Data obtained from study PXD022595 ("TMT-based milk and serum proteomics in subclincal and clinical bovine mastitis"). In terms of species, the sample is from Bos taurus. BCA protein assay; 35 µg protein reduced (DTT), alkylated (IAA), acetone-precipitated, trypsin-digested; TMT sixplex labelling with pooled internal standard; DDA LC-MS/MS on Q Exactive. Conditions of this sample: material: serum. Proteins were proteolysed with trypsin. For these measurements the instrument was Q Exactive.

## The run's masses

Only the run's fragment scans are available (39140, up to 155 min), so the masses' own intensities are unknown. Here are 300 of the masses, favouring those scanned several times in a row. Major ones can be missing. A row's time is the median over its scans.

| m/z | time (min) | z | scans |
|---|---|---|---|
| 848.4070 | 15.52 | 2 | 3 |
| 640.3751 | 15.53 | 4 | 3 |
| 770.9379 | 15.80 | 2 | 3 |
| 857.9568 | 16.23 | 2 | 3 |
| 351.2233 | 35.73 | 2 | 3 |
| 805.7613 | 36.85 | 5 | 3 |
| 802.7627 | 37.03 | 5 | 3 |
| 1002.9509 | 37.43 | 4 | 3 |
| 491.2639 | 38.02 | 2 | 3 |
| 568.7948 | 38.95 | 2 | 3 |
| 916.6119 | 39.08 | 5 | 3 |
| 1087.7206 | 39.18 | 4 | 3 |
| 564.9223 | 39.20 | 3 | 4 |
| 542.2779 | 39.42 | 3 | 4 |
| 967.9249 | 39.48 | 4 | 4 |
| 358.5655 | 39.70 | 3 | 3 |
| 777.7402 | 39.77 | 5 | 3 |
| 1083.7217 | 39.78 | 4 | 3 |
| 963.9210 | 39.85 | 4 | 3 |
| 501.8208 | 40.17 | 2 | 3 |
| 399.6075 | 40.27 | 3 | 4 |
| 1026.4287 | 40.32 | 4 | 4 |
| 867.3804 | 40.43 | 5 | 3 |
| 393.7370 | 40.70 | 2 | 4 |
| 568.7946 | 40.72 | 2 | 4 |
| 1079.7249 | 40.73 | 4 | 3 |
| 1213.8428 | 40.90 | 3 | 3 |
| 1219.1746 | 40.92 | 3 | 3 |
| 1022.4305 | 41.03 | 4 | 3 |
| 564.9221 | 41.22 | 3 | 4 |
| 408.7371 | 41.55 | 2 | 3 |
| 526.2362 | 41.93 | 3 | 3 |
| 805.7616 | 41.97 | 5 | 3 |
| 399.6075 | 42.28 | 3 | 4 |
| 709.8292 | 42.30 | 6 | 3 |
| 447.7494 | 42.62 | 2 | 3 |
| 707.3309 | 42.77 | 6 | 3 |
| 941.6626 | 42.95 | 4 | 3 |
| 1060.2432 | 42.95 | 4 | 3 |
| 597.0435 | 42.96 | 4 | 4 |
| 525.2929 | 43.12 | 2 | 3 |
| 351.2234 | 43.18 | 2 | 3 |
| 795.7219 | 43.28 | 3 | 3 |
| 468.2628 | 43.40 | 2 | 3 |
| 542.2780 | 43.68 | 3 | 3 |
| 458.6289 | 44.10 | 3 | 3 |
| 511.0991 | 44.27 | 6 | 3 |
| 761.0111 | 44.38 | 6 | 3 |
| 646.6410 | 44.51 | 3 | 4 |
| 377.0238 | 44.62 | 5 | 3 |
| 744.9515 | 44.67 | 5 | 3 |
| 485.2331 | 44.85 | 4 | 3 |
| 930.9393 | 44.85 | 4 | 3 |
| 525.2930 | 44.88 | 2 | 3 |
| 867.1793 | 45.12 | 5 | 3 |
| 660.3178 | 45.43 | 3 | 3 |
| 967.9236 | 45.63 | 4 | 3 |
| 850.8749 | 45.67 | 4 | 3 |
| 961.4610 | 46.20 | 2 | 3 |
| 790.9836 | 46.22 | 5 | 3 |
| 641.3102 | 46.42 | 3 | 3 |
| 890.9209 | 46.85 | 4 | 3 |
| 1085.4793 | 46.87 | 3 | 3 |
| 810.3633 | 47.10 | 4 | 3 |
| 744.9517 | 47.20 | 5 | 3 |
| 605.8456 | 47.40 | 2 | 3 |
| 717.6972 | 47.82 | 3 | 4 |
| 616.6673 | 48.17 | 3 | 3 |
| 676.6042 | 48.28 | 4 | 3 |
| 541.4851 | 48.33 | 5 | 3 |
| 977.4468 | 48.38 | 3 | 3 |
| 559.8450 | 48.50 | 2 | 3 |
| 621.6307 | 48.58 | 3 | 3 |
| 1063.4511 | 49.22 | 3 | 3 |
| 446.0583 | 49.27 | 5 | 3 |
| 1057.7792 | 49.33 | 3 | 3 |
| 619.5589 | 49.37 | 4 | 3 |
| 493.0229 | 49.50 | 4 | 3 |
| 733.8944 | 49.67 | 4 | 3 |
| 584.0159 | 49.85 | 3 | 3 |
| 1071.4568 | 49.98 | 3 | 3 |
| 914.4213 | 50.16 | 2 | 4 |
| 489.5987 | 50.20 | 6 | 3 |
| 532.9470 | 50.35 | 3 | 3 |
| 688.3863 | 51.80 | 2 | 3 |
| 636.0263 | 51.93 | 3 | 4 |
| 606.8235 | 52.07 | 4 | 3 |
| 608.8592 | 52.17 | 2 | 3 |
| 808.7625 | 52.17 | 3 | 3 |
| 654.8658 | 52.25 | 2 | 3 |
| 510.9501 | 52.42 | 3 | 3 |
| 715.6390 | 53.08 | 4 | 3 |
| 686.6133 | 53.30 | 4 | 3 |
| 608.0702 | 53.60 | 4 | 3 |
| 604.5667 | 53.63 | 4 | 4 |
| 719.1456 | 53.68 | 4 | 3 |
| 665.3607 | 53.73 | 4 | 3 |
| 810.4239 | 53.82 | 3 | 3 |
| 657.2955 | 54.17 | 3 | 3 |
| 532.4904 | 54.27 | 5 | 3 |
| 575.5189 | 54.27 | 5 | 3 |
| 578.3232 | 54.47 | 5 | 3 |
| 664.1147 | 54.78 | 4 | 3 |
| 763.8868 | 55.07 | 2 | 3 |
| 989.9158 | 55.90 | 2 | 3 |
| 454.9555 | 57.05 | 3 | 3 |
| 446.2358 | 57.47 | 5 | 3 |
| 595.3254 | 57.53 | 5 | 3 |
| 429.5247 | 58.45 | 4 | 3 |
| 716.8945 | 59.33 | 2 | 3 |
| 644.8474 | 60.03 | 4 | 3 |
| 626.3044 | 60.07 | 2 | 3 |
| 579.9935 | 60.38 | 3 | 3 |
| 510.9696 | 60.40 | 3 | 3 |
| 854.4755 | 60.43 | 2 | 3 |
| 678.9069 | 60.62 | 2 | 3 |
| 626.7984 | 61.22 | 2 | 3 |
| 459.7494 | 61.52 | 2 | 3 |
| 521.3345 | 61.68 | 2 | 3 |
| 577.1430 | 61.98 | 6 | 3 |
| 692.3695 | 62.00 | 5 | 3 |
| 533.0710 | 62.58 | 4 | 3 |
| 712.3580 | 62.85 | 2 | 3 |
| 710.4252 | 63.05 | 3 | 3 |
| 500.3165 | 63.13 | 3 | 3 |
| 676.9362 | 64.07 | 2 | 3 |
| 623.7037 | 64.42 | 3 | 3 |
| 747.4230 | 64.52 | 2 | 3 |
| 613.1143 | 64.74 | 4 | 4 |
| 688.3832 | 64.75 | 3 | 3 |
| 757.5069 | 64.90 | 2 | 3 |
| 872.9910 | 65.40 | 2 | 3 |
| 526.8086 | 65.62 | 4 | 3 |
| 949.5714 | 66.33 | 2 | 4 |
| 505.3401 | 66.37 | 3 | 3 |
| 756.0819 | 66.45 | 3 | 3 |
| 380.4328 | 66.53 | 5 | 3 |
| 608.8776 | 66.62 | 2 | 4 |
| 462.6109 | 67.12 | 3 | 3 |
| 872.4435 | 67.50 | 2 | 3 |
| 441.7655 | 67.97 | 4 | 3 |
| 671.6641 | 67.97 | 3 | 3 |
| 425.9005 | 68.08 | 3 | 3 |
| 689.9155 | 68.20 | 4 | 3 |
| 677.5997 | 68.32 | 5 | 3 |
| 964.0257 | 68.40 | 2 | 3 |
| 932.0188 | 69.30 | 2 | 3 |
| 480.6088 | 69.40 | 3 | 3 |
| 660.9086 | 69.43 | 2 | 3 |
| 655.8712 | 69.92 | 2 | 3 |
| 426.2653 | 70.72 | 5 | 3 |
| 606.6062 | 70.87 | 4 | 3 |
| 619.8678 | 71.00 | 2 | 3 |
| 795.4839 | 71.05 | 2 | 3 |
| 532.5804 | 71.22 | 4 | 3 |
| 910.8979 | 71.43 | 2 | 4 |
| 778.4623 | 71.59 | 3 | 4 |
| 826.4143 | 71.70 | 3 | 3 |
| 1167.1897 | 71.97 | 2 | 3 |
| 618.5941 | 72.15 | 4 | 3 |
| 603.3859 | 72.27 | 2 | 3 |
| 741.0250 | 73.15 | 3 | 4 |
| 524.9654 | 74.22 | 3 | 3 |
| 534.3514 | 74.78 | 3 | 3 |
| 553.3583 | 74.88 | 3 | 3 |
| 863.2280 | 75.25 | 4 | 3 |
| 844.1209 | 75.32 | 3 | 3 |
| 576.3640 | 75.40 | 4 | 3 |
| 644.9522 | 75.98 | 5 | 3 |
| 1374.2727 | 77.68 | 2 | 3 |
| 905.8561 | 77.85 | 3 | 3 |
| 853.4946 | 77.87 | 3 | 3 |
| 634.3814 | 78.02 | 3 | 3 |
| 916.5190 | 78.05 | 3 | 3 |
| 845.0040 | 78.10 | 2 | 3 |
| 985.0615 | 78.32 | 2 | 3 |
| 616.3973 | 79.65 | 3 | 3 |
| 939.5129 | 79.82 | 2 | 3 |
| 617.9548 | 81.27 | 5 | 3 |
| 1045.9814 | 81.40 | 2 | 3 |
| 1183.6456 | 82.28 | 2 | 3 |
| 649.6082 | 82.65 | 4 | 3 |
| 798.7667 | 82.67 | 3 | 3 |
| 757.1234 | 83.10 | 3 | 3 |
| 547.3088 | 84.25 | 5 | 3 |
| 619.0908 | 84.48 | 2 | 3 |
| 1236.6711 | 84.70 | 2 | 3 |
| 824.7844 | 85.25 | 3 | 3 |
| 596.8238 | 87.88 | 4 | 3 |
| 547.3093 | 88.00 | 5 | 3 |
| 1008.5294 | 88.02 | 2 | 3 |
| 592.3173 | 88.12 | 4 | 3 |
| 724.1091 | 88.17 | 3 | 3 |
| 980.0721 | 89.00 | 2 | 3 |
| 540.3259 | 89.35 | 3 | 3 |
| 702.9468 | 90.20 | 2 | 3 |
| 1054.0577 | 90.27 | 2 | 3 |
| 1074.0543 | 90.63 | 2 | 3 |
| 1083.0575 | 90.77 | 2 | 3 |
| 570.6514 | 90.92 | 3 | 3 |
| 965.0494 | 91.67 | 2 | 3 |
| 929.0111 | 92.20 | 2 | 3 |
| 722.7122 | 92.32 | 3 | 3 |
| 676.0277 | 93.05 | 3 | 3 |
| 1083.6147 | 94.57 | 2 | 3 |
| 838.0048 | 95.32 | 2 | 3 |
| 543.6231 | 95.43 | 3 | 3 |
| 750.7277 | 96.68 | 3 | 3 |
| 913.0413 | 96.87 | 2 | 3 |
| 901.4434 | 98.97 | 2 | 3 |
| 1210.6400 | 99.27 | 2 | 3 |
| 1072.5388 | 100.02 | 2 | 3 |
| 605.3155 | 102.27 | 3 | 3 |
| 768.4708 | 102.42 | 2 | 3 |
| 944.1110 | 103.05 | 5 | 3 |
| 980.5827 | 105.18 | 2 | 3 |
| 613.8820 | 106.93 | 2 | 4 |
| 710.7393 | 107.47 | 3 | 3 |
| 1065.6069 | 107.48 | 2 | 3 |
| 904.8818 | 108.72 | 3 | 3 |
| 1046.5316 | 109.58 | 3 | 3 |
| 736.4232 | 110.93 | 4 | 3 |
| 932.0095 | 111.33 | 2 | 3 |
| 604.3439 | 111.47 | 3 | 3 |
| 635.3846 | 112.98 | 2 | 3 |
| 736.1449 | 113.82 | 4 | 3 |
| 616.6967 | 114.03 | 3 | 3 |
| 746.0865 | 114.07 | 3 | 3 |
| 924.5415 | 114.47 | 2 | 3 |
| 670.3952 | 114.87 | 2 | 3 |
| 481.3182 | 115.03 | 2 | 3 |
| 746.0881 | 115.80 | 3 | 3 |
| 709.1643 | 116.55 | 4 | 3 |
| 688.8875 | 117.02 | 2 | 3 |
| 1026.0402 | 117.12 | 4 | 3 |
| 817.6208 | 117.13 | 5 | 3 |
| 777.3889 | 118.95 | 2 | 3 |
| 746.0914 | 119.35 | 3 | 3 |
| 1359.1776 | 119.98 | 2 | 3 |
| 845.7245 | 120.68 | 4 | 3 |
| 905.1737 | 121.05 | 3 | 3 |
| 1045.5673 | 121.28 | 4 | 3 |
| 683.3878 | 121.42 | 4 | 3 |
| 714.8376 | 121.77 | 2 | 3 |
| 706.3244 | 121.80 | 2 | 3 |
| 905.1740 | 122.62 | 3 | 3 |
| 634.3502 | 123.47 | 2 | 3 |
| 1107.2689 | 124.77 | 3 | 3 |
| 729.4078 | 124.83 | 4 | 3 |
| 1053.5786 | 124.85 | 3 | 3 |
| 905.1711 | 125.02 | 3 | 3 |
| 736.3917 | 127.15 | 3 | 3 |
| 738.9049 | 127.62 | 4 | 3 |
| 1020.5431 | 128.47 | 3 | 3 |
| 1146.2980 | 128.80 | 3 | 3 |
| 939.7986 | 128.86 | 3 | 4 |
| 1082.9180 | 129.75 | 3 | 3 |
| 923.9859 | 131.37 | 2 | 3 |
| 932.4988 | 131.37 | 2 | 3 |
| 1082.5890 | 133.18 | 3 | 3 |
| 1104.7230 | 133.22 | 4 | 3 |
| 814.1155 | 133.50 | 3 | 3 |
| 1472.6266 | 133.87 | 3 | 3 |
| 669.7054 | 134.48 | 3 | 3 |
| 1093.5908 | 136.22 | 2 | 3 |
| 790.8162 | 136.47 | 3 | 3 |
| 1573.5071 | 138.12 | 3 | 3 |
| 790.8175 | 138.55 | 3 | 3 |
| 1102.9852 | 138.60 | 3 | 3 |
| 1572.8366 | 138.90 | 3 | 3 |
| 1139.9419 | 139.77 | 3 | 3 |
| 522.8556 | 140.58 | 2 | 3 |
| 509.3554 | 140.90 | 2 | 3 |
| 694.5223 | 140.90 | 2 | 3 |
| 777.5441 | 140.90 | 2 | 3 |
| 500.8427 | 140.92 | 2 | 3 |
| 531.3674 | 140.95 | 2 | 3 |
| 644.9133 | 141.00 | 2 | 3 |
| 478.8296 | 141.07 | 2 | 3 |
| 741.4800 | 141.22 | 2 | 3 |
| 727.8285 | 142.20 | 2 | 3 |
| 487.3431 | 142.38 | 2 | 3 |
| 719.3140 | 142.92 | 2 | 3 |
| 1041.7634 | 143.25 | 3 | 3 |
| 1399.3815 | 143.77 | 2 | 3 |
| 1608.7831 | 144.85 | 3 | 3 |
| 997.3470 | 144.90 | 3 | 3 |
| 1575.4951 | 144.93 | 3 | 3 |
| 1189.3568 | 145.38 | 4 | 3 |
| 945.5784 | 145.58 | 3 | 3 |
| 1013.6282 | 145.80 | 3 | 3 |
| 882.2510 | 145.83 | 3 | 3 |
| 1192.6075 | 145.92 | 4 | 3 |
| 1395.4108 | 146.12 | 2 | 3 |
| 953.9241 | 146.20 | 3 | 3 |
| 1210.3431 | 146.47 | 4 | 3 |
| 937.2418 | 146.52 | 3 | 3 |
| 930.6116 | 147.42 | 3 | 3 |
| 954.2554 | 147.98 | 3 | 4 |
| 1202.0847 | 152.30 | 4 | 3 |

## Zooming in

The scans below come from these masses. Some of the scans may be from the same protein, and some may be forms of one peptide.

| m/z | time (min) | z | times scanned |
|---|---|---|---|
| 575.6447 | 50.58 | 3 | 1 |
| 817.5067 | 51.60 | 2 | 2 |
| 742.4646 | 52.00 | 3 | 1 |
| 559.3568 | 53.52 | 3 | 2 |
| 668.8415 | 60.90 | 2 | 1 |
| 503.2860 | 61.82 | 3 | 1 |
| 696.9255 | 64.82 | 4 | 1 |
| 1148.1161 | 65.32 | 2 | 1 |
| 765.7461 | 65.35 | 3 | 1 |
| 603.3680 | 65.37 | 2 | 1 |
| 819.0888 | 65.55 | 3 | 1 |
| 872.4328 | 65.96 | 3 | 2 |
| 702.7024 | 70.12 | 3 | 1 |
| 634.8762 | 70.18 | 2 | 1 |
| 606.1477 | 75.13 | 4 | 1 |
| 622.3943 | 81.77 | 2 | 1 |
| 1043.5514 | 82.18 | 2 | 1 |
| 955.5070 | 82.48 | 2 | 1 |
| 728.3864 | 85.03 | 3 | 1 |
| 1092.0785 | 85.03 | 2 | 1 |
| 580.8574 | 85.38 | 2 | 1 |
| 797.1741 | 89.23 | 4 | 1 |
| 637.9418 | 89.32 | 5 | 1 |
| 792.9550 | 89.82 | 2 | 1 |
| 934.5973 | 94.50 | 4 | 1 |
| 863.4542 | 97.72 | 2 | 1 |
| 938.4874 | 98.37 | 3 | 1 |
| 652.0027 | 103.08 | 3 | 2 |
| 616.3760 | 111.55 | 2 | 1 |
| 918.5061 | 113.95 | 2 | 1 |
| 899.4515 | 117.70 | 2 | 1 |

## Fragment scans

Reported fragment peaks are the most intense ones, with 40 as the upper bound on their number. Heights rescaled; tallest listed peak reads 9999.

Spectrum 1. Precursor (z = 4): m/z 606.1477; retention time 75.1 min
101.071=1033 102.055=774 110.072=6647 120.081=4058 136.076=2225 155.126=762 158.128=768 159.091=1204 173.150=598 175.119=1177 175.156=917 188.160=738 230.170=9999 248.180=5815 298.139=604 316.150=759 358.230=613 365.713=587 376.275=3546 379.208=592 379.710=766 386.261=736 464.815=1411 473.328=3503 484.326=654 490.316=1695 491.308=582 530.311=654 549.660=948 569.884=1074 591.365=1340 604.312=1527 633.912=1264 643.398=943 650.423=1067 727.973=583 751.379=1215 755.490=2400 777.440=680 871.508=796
Peptide: [TMT6plex]-QTALVELLK[TMT6plex]HK[TMT6plex]PK[TMT6plex]
Certainty: very strong, 99%
Source protein: Albumin (ALB, P02769)
Peak assignments: imm. Q at 101.071; imm. E at 102.055; imm. H at 110.072; tag ion at 230.170; b1 at 358.230; y1 at 376.275; y2 at 473.328; y4^2+ at 484.326; b3 at 530.311; b4 at 643.398; b11^3+ at 650.423; b9^2+ at 727.973; b6 at 871.508

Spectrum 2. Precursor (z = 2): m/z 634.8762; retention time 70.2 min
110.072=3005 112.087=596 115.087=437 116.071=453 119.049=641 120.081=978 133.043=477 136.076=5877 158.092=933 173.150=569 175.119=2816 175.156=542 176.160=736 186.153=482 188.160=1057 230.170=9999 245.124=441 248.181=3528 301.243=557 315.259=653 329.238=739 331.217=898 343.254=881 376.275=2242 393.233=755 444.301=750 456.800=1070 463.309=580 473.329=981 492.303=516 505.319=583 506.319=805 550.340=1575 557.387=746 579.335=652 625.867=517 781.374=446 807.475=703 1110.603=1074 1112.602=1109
Peptide: [TMT6plex]-TIIYISSSR
Certainty: very strong, 98%
Source protein: Ig lamda chain variable region (A0A6B9SEF7)
Peak assignments: imm. R-17 at 112.087; imm. Y at 136.076; y1-17 at 158.092; y1 at 175.119; tag ion at 230.170; y2-17 at 245.124; b1 at 331.217; b2 at 444.301; b3 at 557.387; p-18^2+ at 625.867

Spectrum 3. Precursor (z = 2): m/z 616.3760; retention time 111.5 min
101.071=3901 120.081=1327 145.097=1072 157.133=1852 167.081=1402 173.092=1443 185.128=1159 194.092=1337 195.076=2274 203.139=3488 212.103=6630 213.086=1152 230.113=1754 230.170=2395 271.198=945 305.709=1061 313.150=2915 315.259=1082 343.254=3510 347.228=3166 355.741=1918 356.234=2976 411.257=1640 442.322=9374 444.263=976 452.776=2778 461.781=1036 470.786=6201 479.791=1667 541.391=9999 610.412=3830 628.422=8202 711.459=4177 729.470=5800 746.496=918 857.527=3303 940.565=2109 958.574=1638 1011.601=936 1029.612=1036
Peptide: [TMT6plex]-LVVSTQTALA
Certainty: very strong, 99%
Source protein: Albumin (ALB, P02769)
Peak assignments: imm. Q at 101.071; int(TA-28) at 145.097; int(TA) at 173.092; y2-18 at 185.128; y2 at 203.139; int(TQ-18) at 212.103; int(TQ) at 230.113; tag ion at 230.170; a1 at 315.259; b1 at 343.254; b2 at 442.322; b3 at 541.391; b4-18 at 610.412; b4 at 628.422; b5-18 at 711.459; b5 at 729.470; b6 at 857.527; b7-18 at 940.565; b7 at 958.574; b8-18 at 1011.601; b8 at 1029.612

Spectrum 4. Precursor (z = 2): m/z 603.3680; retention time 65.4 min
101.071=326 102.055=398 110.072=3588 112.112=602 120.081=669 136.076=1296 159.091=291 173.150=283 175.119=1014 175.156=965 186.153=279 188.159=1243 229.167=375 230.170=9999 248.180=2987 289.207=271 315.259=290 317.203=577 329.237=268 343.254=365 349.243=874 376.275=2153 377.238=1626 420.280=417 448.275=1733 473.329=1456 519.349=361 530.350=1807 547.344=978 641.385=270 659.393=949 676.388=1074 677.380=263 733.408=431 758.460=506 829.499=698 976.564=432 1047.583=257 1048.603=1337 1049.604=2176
Peptide: [TMT6plex]-FAVEGPK[TMT6plex]
Certainty: very strong, 99%
Source protein: Albumin (ALB, P02769)
Peak assignments: imm. E at 102.055; imm. F at 120.081; tag ion at 230.170; a1 at 349.243; y1 at 376.275; b1 at 377.238; a2 at 420.280; b2 at 448.275; y2 at 473.329; a3 at 519.349; y3 at 530.350; b3 at 547.344; y4-18 at 641.385; y4 at 659.393; b4 at 676.388; b5 at 733.408; y5 at 758.460; y6 at 829.499

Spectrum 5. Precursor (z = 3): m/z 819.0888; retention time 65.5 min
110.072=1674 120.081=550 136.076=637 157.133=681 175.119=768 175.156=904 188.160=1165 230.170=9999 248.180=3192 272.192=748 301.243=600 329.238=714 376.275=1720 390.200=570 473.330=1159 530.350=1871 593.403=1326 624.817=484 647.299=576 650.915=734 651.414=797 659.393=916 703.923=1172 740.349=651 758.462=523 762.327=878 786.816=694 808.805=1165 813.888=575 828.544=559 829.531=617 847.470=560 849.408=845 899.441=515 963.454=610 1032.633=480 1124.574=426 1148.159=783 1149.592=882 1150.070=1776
Against scan 4, this peptide measures about 1249.52 Da heavier. Recurring here: that scan's y1, y2, y3, y4 and y5.
Peptide: [TMT6plex]-C[Carbamidomethyl]AADDK[TMT6plex]EAC[Carbamidomethyl]FAVEGPK[TMT6plex]
Certainty: very strong, 99%
Source protein: Albumin (ALB, P02769)
Peak assignments: imm. F at 120.081; tag ion at 230.170; y1 at 376.275; b1 at 390.200; y2 at 473.330; y3 at 530.350; b7^2+ at 624.817; b4 at 647.299; y4 at 659.393; b9^2+ at 740.349; y5 at 758.462; b5 at 762.327; b10^2+ at 813.888; y11^2+ at 847.470; b11^2+ at 849.408; b13^2+ at 963.454

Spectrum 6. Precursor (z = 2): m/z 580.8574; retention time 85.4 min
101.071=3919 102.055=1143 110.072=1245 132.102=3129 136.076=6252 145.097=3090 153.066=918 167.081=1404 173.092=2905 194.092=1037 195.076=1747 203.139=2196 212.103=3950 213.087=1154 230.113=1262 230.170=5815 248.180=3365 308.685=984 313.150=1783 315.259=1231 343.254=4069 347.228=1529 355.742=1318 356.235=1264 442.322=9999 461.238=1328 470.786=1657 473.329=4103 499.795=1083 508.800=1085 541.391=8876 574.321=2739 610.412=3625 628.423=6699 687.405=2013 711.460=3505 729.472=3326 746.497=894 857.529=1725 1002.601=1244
Against scan 3, the neutral mass is about 71.04 Da lighter. Shared peaks include that scan's b1, b2, b3, b4, b5 and b6. Shifted by that mass: that scan's y2 to 132.102 (y1 here).
Peptide: [TMT6plex]-LVVSTQTAL
Certainty: very strong, 99%
Source protein: Albumin (ALB, P02769)
Peak assignments: imm. Q at 101.071; y1 at 132.102; int(TA-28) at 145.097; int(TA) at 173.092; y2 at 203.139; int(TQ-18) at 212.103; int(TQ) at 230.113; tag ion at 230.170; a1 at 315.259; b1 at 343.254; b2 at 442.322; b3 at 541.391; b4-18 at 610.412; b4 at 628.423; b5-18 at 711.460; b5 at 729.472; b6 at 857.529

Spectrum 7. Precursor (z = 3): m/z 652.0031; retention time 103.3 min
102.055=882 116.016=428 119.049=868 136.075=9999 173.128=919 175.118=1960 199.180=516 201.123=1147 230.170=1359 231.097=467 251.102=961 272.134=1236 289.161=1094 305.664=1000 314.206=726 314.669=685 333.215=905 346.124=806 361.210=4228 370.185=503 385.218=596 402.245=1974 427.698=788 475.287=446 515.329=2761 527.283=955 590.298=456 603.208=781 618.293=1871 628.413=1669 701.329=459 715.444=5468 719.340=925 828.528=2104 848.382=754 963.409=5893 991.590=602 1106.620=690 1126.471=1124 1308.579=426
Peptide: [TMT6plex]-MPC[Carbamidomethyl]TEDYLSLILNR
Certainty: very strong, 99%
Source protein: Albumin (ALB, P02769)
Peak assignments: imm. E at 102.055; imm. Y at 136.075; int(LS-28) at 173.128; y1 at 175.118; int(LS) at 201.123; tag ion at 230.170; int(TE) at 231.097; y2-17 at 272.134; y2 at 289.161; int(LSL) at 314.206; a1 at 333.215; int(TED) at 346.124; b1 at 361.210; y3-17 at 385.218; y3 at 402.245; y4 at 515.329; a3 at 590.298; int(PC[Carbamidomethyl]TED) at 603.208; b3 at 618.293; y5 at 628.413; b4-18 at 701.329; y6 at 715.444; b4 at 719.340; y7 at 828.528; b5 at 848.382; b6 at 963.409; y8 at 991.590; y9 at 1106.620; b7 at 1126.471; b9-18 at 1308.579

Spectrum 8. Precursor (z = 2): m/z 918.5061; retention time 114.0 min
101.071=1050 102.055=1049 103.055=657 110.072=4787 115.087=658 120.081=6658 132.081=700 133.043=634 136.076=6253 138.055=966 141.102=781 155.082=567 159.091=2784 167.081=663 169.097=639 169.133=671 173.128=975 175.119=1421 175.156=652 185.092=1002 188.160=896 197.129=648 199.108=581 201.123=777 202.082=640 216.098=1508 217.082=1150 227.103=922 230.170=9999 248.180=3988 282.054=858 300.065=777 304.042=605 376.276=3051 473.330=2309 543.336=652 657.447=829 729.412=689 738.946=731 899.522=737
Peptide: none found

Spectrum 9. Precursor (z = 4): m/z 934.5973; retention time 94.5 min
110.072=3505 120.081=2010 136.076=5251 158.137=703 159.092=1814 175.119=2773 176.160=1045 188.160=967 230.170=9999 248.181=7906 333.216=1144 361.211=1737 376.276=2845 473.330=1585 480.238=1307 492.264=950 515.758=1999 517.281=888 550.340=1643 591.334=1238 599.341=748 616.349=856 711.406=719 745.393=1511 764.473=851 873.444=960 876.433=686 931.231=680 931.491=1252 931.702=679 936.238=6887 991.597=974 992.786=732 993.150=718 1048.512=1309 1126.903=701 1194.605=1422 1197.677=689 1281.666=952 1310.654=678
Peptide: not identified

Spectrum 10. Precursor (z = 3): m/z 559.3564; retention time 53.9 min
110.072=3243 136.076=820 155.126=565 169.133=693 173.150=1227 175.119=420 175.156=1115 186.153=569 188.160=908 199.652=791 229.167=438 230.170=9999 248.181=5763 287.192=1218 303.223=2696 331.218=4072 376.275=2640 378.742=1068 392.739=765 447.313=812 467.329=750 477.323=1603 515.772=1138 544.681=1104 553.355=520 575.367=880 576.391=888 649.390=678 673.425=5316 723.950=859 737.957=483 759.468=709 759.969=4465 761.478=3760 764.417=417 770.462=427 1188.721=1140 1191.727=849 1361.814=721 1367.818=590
Peptide: [TMT6plex]-TPVSEK[TMT6plex]VTK[TMT6plex]
Certainty: very strong, 99%
Source protein: Albumin (ALB, P02769)
Peak assignments: tag ion at 230.170; a1 at 303.223; b1 at 331.218; y1 at 376.275; y4^2+ at 467.329; y2 at 477.323; p-18^3+ at 553.355; y6^2+ at 575.367; y3 at 576.391; y8^2+ at 673.425; int(PVSEK[TMT6plex]) at 770.462

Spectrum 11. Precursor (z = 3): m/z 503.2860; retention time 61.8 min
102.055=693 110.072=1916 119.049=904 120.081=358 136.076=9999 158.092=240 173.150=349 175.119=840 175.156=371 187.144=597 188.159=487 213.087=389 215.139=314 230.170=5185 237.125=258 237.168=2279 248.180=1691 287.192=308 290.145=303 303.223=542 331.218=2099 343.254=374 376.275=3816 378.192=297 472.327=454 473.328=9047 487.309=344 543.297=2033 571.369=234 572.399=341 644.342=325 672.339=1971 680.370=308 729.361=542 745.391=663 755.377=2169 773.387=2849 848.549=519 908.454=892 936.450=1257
Peptide: [TMT6plex]-TPDETYVPK[TMT6plex]
Certainty: very strong, 99%
Source protein: Albumin (ALB, P02769)
Peak assignments: imm. E at 102.055; imm. Y at 136.076; int(PD) at 213.087; tag ion at 230.170; y2^2+ at 237.168; a1 at 303.223; b1 at 331.218; y1 at 376.275; y2 at 473.328; b3 at 543.297; y3 at 572.399; a4 at 644.342; b4 at 672.339; a5 at 745.391; b5-18 at 755.377; b5 at 773.387; a6 at 908.454; b6 at 936.450

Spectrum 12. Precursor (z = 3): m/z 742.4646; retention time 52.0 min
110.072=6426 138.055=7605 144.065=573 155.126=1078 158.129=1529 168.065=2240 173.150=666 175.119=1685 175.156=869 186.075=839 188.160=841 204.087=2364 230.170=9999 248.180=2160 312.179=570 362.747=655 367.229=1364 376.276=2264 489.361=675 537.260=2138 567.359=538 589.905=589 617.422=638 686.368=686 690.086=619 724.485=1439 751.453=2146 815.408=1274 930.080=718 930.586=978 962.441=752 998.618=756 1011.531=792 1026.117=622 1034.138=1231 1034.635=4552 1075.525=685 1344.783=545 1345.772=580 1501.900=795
Peptide: [TMT6plex]-HK[TMT6plex]PK[TMT6plex]ATEEQLK[TMT6plex]
Certainty: very strong, 99%
Source protein: Albumin (ALB, P02769)
Peak assignments: imm. H at 110.072; tag ion at 230.170; b2^2+ at 362.747; b1 at 367.229; y1 at 376.276; y2 at 489.361; b4^2+ at 589.905; y3 at 617.422; b2 at 724.485; y9^2+ at 751.453; y10^2+ at 930.080; y10^2+ 13C at 930.586; y9 at 1501.900
Probably mixed in: [TMT6plex]-DGVGQEPVHLESPAHEHR [z=3] - y1 at 175.119; y2 at 312.179; b5 at 686.368; b6 at 815.408; y8 at 962.441; b8 at 1011.531; y9 at 1075.525

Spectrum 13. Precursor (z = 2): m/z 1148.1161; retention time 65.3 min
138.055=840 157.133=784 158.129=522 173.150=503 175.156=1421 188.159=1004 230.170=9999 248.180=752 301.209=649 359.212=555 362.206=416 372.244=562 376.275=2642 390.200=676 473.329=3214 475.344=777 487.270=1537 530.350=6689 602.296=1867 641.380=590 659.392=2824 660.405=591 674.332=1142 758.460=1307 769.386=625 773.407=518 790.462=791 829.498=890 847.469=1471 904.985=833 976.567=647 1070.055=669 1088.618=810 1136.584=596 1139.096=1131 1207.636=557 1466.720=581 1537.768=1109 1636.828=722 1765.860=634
Compared with scan 5, this peptide measures about 160.03 Da lighter. The peaks in common include scan 5's y1, y2, y3, y4, y5 and y11^2+. Moved by the same mass, divided by the ion's charge: scan 5's b4 to 487.270 (b3 here), b5 to 602.296 (b4 here), b11^2+ to 769.386 (b10^2+ here).
Peptide: [TMT6plex]-AADDK[TMT6plex]EAC[Carbamidomethyl]FAVEGPK[TMT6plex]
Certainty: very strong, 99%
Source protein: Albumin (ALB, P02769)
Peak assignments: tag ion at 230.170; b1 at 301.209; b2 at 372.244; y1 at 376.275; y2 at 473.329; b3 at 487.270; y3 at 530.350; b4 at 602.296; y4-18 at 641.380; y4 at 659.392; y5 at 758.460; b10^2+ at 769.386; y6 at 829.498; y11^2+ at 847.469; y12^2+ at 904.985; y7 at 976.567; y8 at 1136.584; p-18^2+ at 1139.096; y9 at 1207.636; b9 at 1466.720; b10 at 1537.768; b11 at 1636.828; b12 at 1765.860

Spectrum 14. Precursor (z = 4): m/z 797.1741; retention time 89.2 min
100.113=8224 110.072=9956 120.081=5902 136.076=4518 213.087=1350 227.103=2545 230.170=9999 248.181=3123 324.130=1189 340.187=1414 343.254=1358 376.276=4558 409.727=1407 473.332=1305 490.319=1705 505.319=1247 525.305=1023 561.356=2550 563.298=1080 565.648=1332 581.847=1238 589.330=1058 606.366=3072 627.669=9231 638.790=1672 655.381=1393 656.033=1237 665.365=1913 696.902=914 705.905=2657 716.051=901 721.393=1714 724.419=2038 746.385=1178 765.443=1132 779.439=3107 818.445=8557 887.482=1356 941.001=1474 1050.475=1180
Peptide: [TMT6plex]-AFDEK[TMT6plex]LFTFHADIC[Carbamidomethyl]TLPDTEK[TMT6plex]
Certainty: very strong, 99%
Source protein: Albumin (ALB, P02769)
Peak assignments: imm. H at 110.072; imm. F at 120.081; int(PD) at 213.087; tag ion at 230.170; int(HAD) at 324.130; y1 at 376.276; y5^2+ at 409.727; y2 at 505.319; b5^2+ at 525.305; b3 at 563.298; b10^3+ at 565.648; b6^2+ at 581.847; b11^3+ at 589.330; y3 at 606.366; b12^3+ at 627.669; b7^2+ at 655.381; b13^3+ at 665.365; b8-18^2+ at 696.902; b8^2+ at 705.905; y4 at 721.393; y11^2+ at 746.385; b9^2+ at 779.439; y5 at 818.445; b12^2+ at 941.001

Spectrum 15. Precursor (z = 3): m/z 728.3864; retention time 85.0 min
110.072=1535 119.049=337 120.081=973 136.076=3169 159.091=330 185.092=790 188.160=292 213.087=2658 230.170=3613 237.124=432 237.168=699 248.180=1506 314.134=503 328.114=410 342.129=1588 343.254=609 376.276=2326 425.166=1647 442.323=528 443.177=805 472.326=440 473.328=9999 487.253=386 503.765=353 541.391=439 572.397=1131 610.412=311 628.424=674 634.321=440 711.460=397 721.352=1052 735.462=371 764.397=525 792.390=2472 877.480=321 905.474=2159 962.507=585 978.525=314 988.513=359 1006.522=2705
Against scan 11, the neutral mass is about 675.30 Da heavier. Recurring here: scan 11's y1, y2, y2^2+ and y3. Moved by the same mass: scan 11's b1 to 1006.522 (b7 here).
Peptide: [TMT6plex]-PC[Carbamidomethyl]FSALTPDETYVPK[TMT6plex]
Certainty: very strong, 99%
Source protein: Albumin (ALB, P02769)
Peak assignments: imm. F at 120.081; imm. Y at 136.076; int(PD-28) at 185.092; int(PD) at 213.087; tag ion at 230.170; y2^2+ at 237.168; int(TPD) at 314.134; int(PDE) at 342.129; y1 at 376.276; int(TPDE) at 443.177; y2 at 473.328; b2 at 487.253; y3 at 572.397; b3 at 634.321; b4 at 721.352; y4 at 735.462; a5 at 764.397; b5 at 792.390; a6 at 877.480; b6 at 905.474; a7 at 978.525; b7-18 at 988.513; b7 at 1006.522

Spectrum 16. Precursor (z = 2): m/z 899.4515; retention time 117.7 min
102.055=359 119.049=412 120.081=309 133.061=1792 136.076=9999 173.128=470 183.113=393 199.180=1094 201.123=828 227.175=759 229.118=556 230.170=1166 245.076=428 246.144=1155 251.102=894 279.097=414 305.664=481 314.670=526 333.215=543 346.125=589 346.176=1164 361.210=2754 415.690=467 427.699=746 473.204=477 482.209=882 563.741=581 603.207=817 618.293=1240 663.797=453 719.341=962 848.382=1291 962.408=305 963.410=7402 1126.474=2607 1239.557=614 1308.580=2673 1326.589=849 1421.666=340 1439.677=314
Relative to scan 7, the neutral mass is about 156.10 Da lighter. Shared peaks include that scan's b1, b3, b4, b5, b6 and b7. Shifted by that mass: scan 7's y2 to 133.061 (y1 here), y3 to 246.144 (y2 here).
Peptide: [TMT6plex]-MPC[Carbamidomethyl]TEDYLSLILN
Certainty: very strong, 99%
Source protein: Albumin (ALB, P02769)
Peak assignments: imm. E at 102.055; y1 at 133.061; imm. Y at 136.076; int(LS-28) at 173.128; int(LS-18) at 183.113; int(LI-28) at 199.180; int(LS) at 201.123; int(LI) at 227.175; y2-17 at 229.118; tag ion at 230.170; int(ED) at 245.076; y2 at 246.144; int(DY-28) at 251.102; int(DY) at 279.097; a1 at 333.215; int(TED) at 346.125; b1 at 361.210; int(PC[Carbamidomethyl]TED) at 603.207; b3 at 618.293; b4 at 719.341; b5 at 848.382; b6 at 963.410; b7 at 1126.474; b8 at 1239.557; b9-18 at 1308.580; b9 at 1326.589; b10-18 at 1421.666; b10 at 1439.677

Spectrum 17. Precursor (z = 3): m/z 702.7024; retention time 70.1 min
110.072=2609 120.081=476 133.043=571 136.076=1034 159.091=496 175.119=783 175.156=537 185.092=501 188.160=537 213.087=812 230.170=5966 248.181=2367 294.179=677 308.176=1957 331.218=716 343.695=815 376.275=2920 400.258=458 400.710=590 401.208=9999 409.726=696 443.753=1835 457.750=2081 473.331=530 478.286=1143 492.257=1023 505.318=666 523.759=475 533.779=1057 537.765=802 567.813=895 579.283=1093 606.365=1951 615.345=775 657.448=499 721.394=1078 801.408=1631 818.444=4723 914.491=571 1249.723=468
Compared with scan 14, this peptide measures about 1079.58 Da lighter. The peaks in common include that scan's y1, y2, y3, y4, y5 and y5^2+. Shifted by that mass, divided by the ion's charge: scan 14's b12^2+ to 401.208 (b5^2+ here).
Peptide: [TMT6plex]-TFHADIC[Carbamidomethyl]TLPDTEK[TMT6plex]
Certainty: very strong, 99%
Source protein: Albumin (ALB, P02769)
Peak assignments: imm. H at 110.072; imm. F at 120.081; imm. C(cam) at 133.043; int(PD-28) at 185.092; int(PD) at 213.087; tag ion at 230.170; b3^2+ at 308.176; b1 at 331.218; b4^2+ at 343.695; y1 at 376.275; b5^2+ at 401.208; y5^2+ at 409.726; b6^2+ at 457.750; b2 at 478.286; y2 at 505.318; b7^2+ at 537.765; b8-18^2+ at 579.283; y3 at 606.365; b3 at 615.345; y4 at 721.394; b5 at 801.408; y5 at 818.444; b6 at 914.491

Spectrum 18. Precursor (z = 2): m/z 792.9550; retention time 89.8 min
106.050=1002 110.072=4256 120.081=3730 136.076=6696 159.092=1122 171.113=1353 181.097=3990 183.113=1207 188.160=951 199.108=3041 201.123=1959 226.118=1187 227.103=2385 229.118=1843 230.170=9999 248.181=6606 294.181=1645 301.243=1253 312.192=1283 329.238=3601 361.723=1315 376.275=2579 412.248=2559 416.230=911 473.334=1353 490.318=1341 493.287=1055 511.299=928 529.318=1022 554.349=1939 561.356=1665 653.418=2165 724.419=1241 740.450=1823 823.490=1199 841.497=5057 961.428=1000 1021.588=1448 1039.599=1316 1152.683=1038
Peptide: [TMT6plex]-VPQVSTPTLVEVS
Certainty: very strong, 99%
Source protein: Albumin (ALB, P02769)
Peak assignments: y1 at 106.050; tag ion at 230.170; int(PTL-18) at 294.181; a1 at 301.243; int(PTL) at 312.192; b1 at 329.238; b3 at 554.349; b4 at 653.418; b5 at 740.450; b6-18 at 823.490; b6 at 841.497; b8-18 at 1021.588; b8 at 1039.599; b9 at 1152.683

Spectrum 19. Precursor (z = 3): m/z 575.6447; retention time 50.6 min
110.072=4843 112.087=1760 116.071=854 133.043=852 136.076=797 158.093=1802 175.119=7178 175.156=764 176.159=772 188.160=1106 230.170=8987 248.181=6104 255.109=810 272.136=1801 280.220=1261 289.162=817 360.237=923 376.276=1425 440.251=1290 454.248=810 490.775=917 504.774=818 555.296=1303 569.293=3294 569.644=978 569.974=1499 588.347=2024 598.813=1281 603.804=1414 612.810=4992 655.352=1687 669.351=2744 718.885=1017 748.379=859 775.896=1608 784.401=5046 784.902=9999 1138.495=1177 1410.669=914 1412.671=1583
Peptide: [TMT6plex]-K[TMT6plex]C[Carbamidomethyl]C[Carbamidomethyl]TESLVNR
Certainty: very strong, 99%
Source protein: Albumin (ALB, P02769)
Peak assignments: imm. R-17 at 112.087; imm. C(cam) at 133.043; y1-17 at 158.093; y1 at 175.119; tag ion at 230.170; y2-17 at 272.136; y2 at 289.162; b3^2+ at 454.248; b4^2+ at 504.774; b5^2+ at 569.293; p-18^3+ at 569.644; p-17^3+ at 569.974; y5 at 588.347; b6-18^2+ at 603.804; b6^2+ at 612.810; b7^2+ at 669.351; b8^2+ at 718.885; y9 at 1138.495

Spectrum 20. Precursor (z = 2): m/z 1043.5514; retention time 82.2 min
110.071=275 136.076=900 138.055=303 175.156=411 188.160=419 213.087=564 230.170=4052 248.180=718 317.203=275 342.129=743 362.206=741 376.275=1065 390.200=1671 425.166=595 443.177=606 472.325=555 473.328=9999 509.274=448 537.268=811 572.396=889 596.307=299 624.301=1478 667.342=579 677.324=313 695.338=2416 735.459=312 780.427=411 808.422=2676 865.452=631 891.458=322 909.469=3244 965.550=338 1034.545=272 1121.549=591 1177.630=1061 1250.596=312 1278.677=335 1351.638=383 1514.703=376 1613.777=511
Compared with scan 15, the neutral mass is about 97.05 Da lighter. The peaks in common include scan 15's y1, y2, y3 and y4. Moved by the same mass: that scan's b2 to 390.200 (b1 here), b3 to 537.268 (b2 here), b4 to 624.301 (b3 here), b5 to 695.338 (b4 here), b6 to 808.422 (b5 here).
Peptide: [TMT6plex]-C[Carbamidomethyl]FSALTPDETYVPK[TMT6plex]
Certainty: very strong, 99%
Source protein: Albumin (ALB, P02769)
Peak assignments: imm. Y at 136.076; int(PD) at 213.087; tag ion at 230.170; int(PDE) at 342.129; a1 at 362.206; y1 at 376.275; b1 at 390.200; int(TPDE) at 443.177; y2 at 473.328; a2 at 509.274; b2 at 537.268; y3 at 572.396; a3 at 596.307; b3 at 624.301; a4 at 667.342; b4-18 at 677.324; b4 at 695.338; y4 at 735.459; a5 at 780.427; b5 at 808.422; b6-18 at 891.458; b6 at 909.469; y6 at 965.550; p-18^2+ at 1034.545; b8 at 1121.549; y8 at 1177.630; b9 at 1250.596; y9 at 1278.677; b10 at 1351.638; b11 at 1514.703; b12 at 1613.777

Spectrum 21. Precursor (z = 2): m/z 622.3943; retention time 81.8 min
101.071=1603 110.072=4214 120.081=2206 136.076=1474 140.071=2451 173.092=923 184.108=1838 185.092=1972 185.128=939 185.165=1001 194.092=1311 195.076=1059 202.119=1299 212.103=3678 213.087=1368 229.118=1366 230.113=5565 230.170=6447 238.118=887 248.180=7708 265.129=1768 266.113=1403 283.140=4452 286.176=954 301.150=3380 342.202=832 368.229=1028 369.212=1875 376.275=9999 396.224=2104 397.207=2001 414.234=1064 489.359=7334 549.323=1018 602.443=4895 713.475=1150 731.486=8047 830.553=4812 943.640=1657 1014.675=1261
Peptide: QTALVELLK[TMT6plex]
Certainty: very strong, 99%
Source protein: Albumin (ALB, P02769)
Peak assignments: a1 at 101.071; int(TA) at 173.092; int(AL) at 185.128; a2 at 202.119; b2-18 at 212.103; b2-17 at 213.087; int(VE) at 229.118; b2 at 230.113; tag ion at 230.170; b3-18 at 283.140; int(TAL) at 286.176; b3 at 301.150; int(LVE) at 342.202; y1 at 376.275; b4-18 at 396.224; b4-17 at 397.207; b4 at 414.234; y2 at 489.359; y3 at 602.443; y4-18 at 713.475; y4 at 731.486; y5 at 830.553; y6 at 943.640; y7 at 1014.675

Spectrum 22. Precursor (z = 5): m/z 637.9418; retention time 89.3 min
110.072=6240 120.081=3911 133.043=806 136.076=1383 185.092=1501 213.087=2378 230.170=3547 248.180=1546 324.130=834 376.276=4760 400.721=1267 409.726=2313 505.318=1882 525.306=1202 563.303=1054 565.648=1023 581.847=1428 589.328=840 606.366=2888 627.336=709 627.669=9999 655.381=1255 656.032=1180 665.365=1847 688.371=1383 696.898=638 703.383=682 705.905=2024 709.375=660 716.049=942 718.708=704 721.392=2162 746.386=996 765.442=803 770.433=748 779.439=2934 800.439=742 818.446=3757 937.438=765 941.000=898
The same neutral mass as scan 14, in a different charge state and at about the same time. Recurring here: scan 14's b13^3+, y1, y2, y3, y4, y5, y5^2+ and y11^2+.
Peptide: [TMT6plex]-AFDEK[TMT6plex]LFTFHADIC[Carbamidomethyl]TLPDTEK[TMT6plex]
Certainty: very strong, 99%
Source protein: Albumin (ALB, P02769)
Peak assignments: imm. H at 110.072; imm. F at 120.081; imm. C(cam) at 133.043; int(PD-28) at 185.092; int(PD) at 213.087; tag ion at 230.170; int(HAD) at 324.130; y1 at 376.276; y5-18^2+ at 400.721; y5^2+ at 409.726; y2 at 505.318; b5^2+ at 525.306; b3 at 563.303; b10^3+ at 565.648; b6^2+ at 581.847; b11^3+ at 589.328; y3 at 606.366; b12^3+ at 627.669; b7^2+ at 655.381; b13^3+ at 665.365; b8-18^2+ at 696.898; y4-18 at 703.383; b8^2+ at 705.905; b14^3+ at 718.708; y4 at 721.392; y11^2+ at 746.386; b9-18^2+ at 770.433; b9^2+ at 779.439; y5-18 at 800.439; y5 at 818.446; b12^2+ at 941.000

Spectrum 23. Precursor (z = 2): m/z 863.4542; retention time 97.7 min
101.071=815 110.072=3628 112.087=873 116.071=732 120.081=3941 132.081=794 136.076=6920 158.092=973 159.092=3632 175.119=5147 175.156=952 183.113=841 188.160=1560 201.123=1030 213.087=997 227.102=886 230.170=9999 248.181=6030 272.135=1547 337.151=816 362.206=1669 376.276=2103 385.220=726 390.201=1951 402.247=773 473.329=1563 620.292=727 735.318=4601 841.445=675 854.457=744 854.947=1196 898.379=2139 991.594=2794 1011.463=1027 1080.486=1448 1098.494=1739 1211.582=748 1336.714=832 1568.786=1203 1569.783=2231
Against scan 7, the neutral mass is about 228.09 Da lighter. Recurring here: that scan's y1, y3 and y8. Moved by the same mass: scan 7's b3 to 390.201 (b1 here), b5 to 620.292 (b3 here), b6 to 735.318 (b4 here), b7 to 898.379 (b5 here).
Peptide: [TMT6plex]-C[Carbamidomethyl]TEDYLSLILNR
Certainty: very strong, 99%
Source protein: Albumin (ALB, P02769)
Peak assignments: imm. R-17 at 112.087; imm. Y at 136.076; y1-17 at 158.092; y1 at 175.119; int(LS-18) at 183.113; int(LS) at 201.123; tag ion at 230.170; y2-17 at 272.135; a1 at 362.206; y3-17 at 385.220; b1 at 390.201; y3 at 402.247; b3 at 620.292; b4 at 735.318; p-18^2+ at 854.457; p-17^2+ at 854.947; b5 at 898.379; y8 at 991.594; b6 at 1011.463; b7-18 at 1080.486; b7 at 1098.494; b8 at 1211.582; y11 at 1336.714

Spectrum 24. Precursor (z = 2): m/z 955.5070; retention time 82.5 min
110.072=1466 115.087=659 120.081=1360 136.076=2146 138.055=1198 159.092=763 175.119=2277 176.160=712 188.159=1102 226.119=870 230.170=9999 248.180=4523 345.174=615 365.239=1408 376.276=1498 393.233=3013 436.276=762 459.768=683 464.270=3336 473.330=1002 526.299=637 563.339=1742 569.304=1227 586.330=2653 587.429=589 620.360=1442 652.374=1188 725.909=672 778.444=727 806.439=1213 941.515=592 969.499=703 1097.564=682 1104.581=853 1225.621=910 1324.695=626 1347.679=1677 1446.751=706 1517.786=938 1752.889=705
Peptide: [TMT6plex]-YAVGWYQQVPGSGLR
Certainty: very strong, 99%
Source protein: Ig lamda chain variable region (A0A6B9SBU4)
Peak assignments: imm. Y at 136.076; imm. W at 159.092; y1 at 175.119; tag ion at 230.170; a1 at 365.239; b1 at 393.233; a2 at 436.276; b2 at 464.270; b3 at 563.339; y6-17 at 569.304; y6 at 586.330; b4 at 620.360; a5 at 778.444; b5 at 806.439; y9 at 941.515; b6 at 969.499; b7 at 1097.564; y10 at 1104.581; b8 at 1225.621; b9 at 1324.695; y12 at 1347.679; y13 at 1446.751; y14 at 1517.786

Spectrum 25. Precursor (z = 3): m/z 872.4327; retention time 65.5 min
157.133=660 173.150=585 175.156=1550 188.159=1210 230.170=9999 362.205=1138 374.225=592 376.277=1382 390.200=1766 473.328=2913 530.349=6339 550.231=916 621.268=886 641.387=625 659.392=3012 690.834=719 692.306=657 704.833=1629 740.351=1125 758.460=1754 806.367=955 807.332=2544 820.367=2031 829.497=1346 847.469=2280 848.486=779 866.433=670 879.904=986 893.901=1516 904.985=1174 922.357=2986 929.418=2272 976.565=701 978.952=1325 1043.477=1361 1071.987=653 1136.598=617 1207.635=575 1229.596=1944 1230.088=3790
Against scan 5, this peptide measures about 160.03 Da heavier. Recurring here: that scan's b1, y1, y2, y3, y4, y5 and y11^2+. Shifted by that mass, divided by the ion's charge: that scan's b4 to 807.332 (b5 here), b5 to 922.357 (b6 here), b7^2+ to 704.833 (b8^2+ here), b9^2+ to 820.367 (b10^2+ here), b10^2+ to 893.901 (b11^2+ here).
Peptide: [TMT6plex]-C[Carbamidomethyl]C[Carbamidomethyl]AADDK[TMT6plex]EAC[Carbamidomethyl]FAVEGPK[TMT6plex]
Certainty: very strong, 99%
Source protein: Albumin (ALB, P02769)
Peak assignments: tag ion at 230.170; a1 at 362.205; y1 at 376.277; b1 at 390.200; y2 at 473.328; y3 at 530.349; b2 at 550.231; b3 at 621.268; y4-18 at 641.387; y4 at 659.392; b4 at 692.306; b8^2+ at 704.833; b9^2+ at 740.351; y5 at 758.460; b5 at 807.332; b10^2+ at 820.367; y6 at 829.497; y11^2+ at 847.469; p-18^3+ at 866.433; b11^2+ at 893.901; y12^2+ at 904.985; b6 at 922.357; b12^2+ at 929.418; y7 at 976.565; b13^2+ at 978.952; b14^2+ at 1043.477; b15^2+ at 1071.987; y8 at 1136.598; y9 at 1207.635

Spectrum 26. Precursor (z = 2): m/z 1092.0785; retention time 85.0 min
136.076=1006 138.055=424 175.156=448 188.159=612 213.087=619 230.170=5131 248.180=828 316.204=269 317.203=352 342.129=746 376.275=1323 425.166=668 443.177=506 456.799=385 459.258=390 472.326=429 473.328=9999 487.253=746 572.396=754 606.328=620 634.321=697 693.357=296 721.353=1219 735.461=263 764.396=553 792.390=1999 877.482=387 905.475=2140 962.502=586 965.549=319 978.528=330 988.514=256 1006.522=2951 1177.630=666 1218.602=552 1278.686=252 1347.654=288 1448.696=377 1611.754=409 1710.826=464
The same neutral mass as scan 15, in a different charge state and at about the same time. Shared peaks include scan 15's b4, b5, b6, b7, y1, y2, y3 and y4.
Peptide: [TMT6plex]-PC[Carbamidomethyl]FSALTPDETYVPK[TMT6plex]
Certainty: very strong, 99%
Source protein: Albumin (ALB, P02769)
Peak assignments: imm. Y at 136.076; int(PD) at 213.087; tag ion at 230.170; int(PDE) at 342.129; y1 at 376.275; int(TPDE) at 443.177; a2 at 459.258; y2 at 473.328; b2 at 487.253; y3 at 572.396; a3 at 606.328; b3 at 634.321; a4 at 693.357; b4 at 721.353; y4 at 735.461; a5 at 764.396; b5 at 792.390; a6 at 877.482; b6 at 905.475; y6 at 965.549; a7 at 978.528; b7-18 at 988.514; b7 at 1006.522; y8 at 1177.630; b9 at 1218.602; y9 at 1278.686; b10 at 1347.654; b11 at 1448.696; b12 at 1611.754; b13 at 1710.826

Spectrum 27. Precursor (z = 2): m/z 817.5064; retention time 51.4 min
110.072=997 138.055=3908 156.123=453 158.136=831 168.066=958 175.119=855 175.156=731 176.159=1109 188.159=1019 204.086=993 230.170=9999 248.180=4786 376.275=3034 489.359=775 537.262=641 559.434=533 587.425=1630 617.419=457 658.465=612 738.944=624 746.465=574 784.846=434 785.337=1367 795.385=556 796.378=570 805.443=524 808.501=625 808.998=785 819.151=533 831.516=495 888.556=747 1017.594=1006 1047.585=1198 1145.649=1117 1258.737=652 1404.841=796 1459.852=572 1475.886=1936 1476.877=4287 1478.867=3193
Compared with scan 12, the neutral mass is about 591.37 Da lighter. Shared peaks include that scan's y1, y2 and y3.
Peptide: [TMT6plex]-K[TMT6plex]ATEEQLK[TMT6plex]
Certainty: very strong, 99%
Source protein: Albumin (ALB, P02769)
Peak assignments: tag ion at 230.170; y1 at 376.275; y2 at 489.359; a1 at 559.434; b1 at 587.425; y3 at 617.419; b2 at 658.465; y4 at 746.465; p-18^2+ at 808.501; p-17^2+ at 808.998; b4 at 888.556; b5 at 1017.594; y7 at 1047.585; b6 at 1145.649; b7 at 1258.737

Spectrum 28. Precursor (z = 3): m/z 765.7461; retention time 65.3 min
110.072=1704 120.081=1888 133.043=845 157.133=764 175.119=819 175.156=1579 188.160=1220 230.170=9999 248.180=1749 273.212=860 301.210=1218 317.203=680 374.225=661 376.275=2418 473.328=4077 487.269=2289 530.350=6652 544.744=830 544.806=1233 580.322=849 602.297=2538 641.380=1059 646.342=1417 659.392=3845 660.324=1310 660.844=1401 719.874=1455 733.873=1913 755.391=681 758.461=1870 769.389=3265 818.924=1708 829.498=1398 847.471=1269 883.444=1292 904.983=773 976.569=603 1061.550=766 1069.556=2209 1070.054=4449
The same neutral mass as scan 13, in a different charge state and at about the same time. Recurring here: scan 13's y2, y3, y4, y5, y6, y7, y11^2+ and y12^2+.
Peptide: [TMT6plex]-AADDK[TMT6plex]EAC[Carbamidomethyl]FAVEGPK[TMT6plex]
Certainty: very strong, 99%
Source protein: Albumin (ALB, P02769)
Peak assignments: imm. F at 120.081; imm. C(cam) at 133.043; tag ion at 230.170; a1 at 273.212; b1 at 301.210; y1 at 376.275; y2 at 473.328; b3 at 487.269; y3 at 530.350; b6^2+ at 544.806; b7^2+ at 580.322; b4 at 602.297; y4-18 at 641.380; y4 at 659.392; b9^2+ at 733.873; y5 at 758.461; b10^2+ at 769.389; b11^2+ at 818.924; y6 at 829.498; y11^2+ at 847.471; b12^2+ at 883.444; y12^2+ at 904.983; y7 at 976.569

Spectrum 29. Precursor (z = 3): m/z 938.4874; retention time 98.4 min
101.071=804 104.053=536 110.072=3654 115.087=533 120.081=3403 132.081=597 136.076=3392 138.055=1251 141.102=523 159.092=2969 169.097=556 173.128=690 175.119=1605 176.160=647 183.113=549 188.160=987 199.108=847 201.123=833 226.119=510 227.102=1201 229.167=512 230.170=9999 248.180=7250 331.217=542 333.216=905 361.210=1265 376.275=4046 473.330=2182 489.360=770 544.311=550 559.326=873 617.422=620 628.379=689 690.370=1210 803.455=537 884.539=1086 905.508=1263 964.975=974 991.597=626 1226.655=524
Peptide: unidentified

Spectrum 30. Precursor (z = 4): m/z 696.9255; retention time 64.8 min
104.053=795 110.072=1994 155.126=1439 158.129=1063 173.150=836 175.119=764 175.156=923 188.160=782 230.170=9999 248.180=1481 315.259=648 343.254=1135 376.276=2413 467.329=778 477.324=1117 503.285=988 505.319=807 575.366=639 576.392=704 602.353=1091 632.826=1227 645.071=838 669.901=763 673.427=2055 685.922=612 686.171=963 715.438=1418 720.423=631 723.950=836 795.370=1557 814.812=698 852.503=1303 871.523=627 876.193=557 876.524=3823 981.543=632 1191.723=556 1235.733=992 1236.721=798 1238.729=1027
Against scan 10, this peptide measures about 1108.63 Da heavier. The peaks in common include scan 10's y1, y2, y3, y4^2+, y6^2+ and y8^2+.
Peptide: [TMT6plex]-LC[Carbamidomethyl]VLHEK[TMT6plex]TPVSEK[TMT6plex]VTK[TMT6plex]
Certainty: very strong, 99%
Source protein: Albumin (ALB, P02769)
Peak assignments: imm. H at 110.072; tag ion at 230.170; a1 at 315.259; b1 at 343.254; y1 at 376.276; y4^2+ at 467.329; y2 at 477.324; b2 at 503.285; y6^2+ at 575.366; y3 at 576.392; b3 at 602.353; y11^3+ at 645.071; b7^2+ at 669.901; y8^2+ at 673.427; b4 at 715.438; b8^2+ at 720.423; y9^2+ at 723.950; y15^3+ at 814.812; b5 at 852.503; b6 at 981.543

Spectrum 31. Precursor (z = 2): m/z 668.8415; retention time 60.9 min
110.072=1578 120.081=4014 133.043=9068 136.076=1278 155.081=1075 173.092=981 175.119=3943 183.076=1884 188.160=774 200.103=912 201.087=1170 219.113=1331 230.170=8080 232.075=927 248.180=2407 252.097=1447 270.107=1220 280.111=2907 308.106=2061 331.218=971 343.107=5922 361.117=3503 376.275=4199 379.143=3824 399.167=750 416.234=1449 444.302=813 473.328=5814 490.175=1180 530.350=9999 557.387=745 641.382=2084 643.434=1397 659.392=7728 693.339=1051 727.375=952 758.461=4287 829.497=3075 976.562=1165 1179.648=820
Relative to scan 4, this peptide measures about 130.95 Da heavier. The peaks in common include that scan's y1, y2, y3, y4, y5 and y6.
Peptide: EAC[Carbamidomethyl]FAVEGPK[TMT6plex]
Certainty: very strong, 99%
Source protein: Albumin (ALB, P02769)
Peak assignments: imm. F at 120.081; imm. C(cam) at 133.043; int(GP) at 155.081; a2 at 173.092; b2-18 at 183.076; b2 at 201.087; int(FA) at 219.113; tag ion at 230.170; int(AC[Carbamidomethyl]) at 232.075; int(C[Carbamidomethyl]F-28) at 280.111; int(C[Carbamidomethyl]F) at 308.106; b3-18 at 343.107; b3 at 361.117; y1 at 376.275; int(AC[Carbamidomethyl]F) at 379.143; y2 at 473.328; b4-18 at 490.175; y3 at 530.350; y4-18 at 641.382; y4 at 659.392; y5 at 758.461; y6 at 829.497; y7 at 976.562

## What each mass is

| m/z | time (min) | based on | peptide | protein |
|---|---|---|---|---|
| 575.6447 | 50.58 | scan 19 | [TMT6plex]-K[TMT6plex]C[Carbamidomethyl]C[Carbamidomethyl]TESLVNR | ALB |
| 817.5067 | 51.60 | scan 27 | [TMT6plex]-K[TMT6plex]ATEEQLK[TMT6plex] | ALB |
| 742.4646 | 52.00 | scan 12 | [TMT6plex]-HK[TMT6plex]PK[TMT6plex]ATEEQLK[TMT6plex] | ALB |
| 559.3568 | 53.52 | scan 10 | [TMT6plex]-TPVSEK[TMT6plex]VTK[TMT6plex] | ALB |
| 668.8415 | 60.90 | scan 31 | EAC[Carbamidomethyl]FAVEGPK[TMT6plex] | ALB |
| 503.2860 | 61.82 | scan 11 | [TMT6plex]-TPDETYVPK[TMT6plex] | ALB |
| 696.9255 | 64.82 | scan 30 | [TMT6plex]-LC[Carbamidomethyl]VLHEK[TMT6plex]TPVSEK[TMT6plex]VTK[TMT6plex] | ALB |
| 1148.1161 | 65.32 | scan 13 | [TMT6plex]-AADDK[TMT6plex]EAC[Carbamidomethyl]FAVEGPK[TMT6plex] | ALB |
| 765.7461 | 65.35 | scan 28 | [TMT6plex]-AADDK[TMT6plex]EAC[Carbamidomethyl]FAVEGPK[TMT6plex] | ALB |
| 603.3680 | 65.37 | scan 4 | [TMT6plex]-FAVEGPK[TMT6plex] | ALB |
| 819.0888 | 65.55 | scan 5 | [TMT6plex]-C[Carbamidomethyl]AADDK[TMT6plex]EAC[Carbamidomethyl]FAVEGPK[TMT6plex] | ALB |
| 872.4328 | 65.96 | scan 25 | [TMT6plex]-C[Carbamidomethyl]C[Carbamidomethyl]AADDK[TMT6plex]EAC[Carbamidomethyl]FAVEGPK[TMT6plex] | ALB |
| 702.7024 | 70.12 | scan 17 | [TMT6plex]-TFHADIC[Carbamidomethyl]TLPDTEK[TMT6plex] | ALB |
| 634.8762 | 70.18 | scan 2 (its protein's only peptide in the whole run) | [TMT6plex]-TIIYISSSR | Ig lamda chain variable region (A0A6B9SEF7) (rests on one peptide) |
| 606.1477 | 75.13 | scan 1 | [TMT6plex]-QTALVELLK[TMT6plex]HK[TMT6plex]PK[TMT6plex] | ALB |
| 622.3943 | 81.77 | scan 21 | QTALVELLK[TMT6plex] | ALB |
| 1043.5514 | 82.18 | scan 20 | [TMT6plex]-C[Carbamidomethyl]FSALTPDETYVPK[TMT6plex] | ALB |
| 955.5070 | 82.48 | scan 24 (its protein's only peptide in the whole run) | [TMT6plex]-YAVGWYQQVPGSGLR | Ig lamda chain variable region (A0A6B9SBU4) (rests on one peptide) |
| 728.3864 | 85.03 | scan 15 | [TMT6plex]-PC[Carbamidomethyl]FSALTPDETYVPK[TMT6plex] | ALB |
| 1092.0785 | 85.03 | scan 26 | [TMT6plex]-PC[Carbamidomethyl]FSALTPDETYVPK[TMT6plex] | ALB |
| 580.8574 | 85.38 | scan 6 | [TMT6plex]-LVVSTQTAL | ALB |
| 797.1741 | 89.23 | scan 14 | [TMT6plex]-AFDEK[TMT6plex]LFTFHADIC[Carbamidomethyl]TLPDTEK[TMT6plex] | ALB |
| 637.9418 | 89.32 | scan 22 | [TMT6plex]-AFDEK[TMT6plex]LFTFHADIC[Carbamidomethyl]TLPDTEK[TMT6plex] | ALB |
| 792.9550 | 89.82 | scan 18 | [TMT6plex]-VPQVSTPTLVEVS | ALB |
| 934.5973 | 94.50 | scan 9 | no label | - |
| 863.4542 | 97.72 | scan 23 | [TMT6plex]-C[Carbamidomethyl]TEDYLSLILNR | ALB |
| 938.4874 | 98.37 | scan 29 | no label | - |
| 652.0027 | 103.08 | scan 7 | [TMT6plex]-MPC[Carbamidomethyl]TEDYLSLILNR | ALB |
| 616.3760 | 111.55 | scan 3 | [TMT6plex]-LVVSTQTALA | ALB |
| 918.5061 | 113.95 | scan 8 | no label | - |
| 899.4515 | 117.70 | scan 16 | [TMT6plex]-MPC[Carbamidomethyl]TEDYLSLILN | ALB |

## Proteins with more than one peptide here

- Scans 1, 3, 4, 5, 6, 7, 10, 11, 12, 13, 14, 15, 16, 17, 18, 19, 20, 21, 22, 23, 25, 26, 27, 28, 30 and 31: 23 peptides of Albumin (ALB, P02769). These scans cover residues 438-450, 469-507, 509-544, 549-568 and 581-607 of its 607 residues.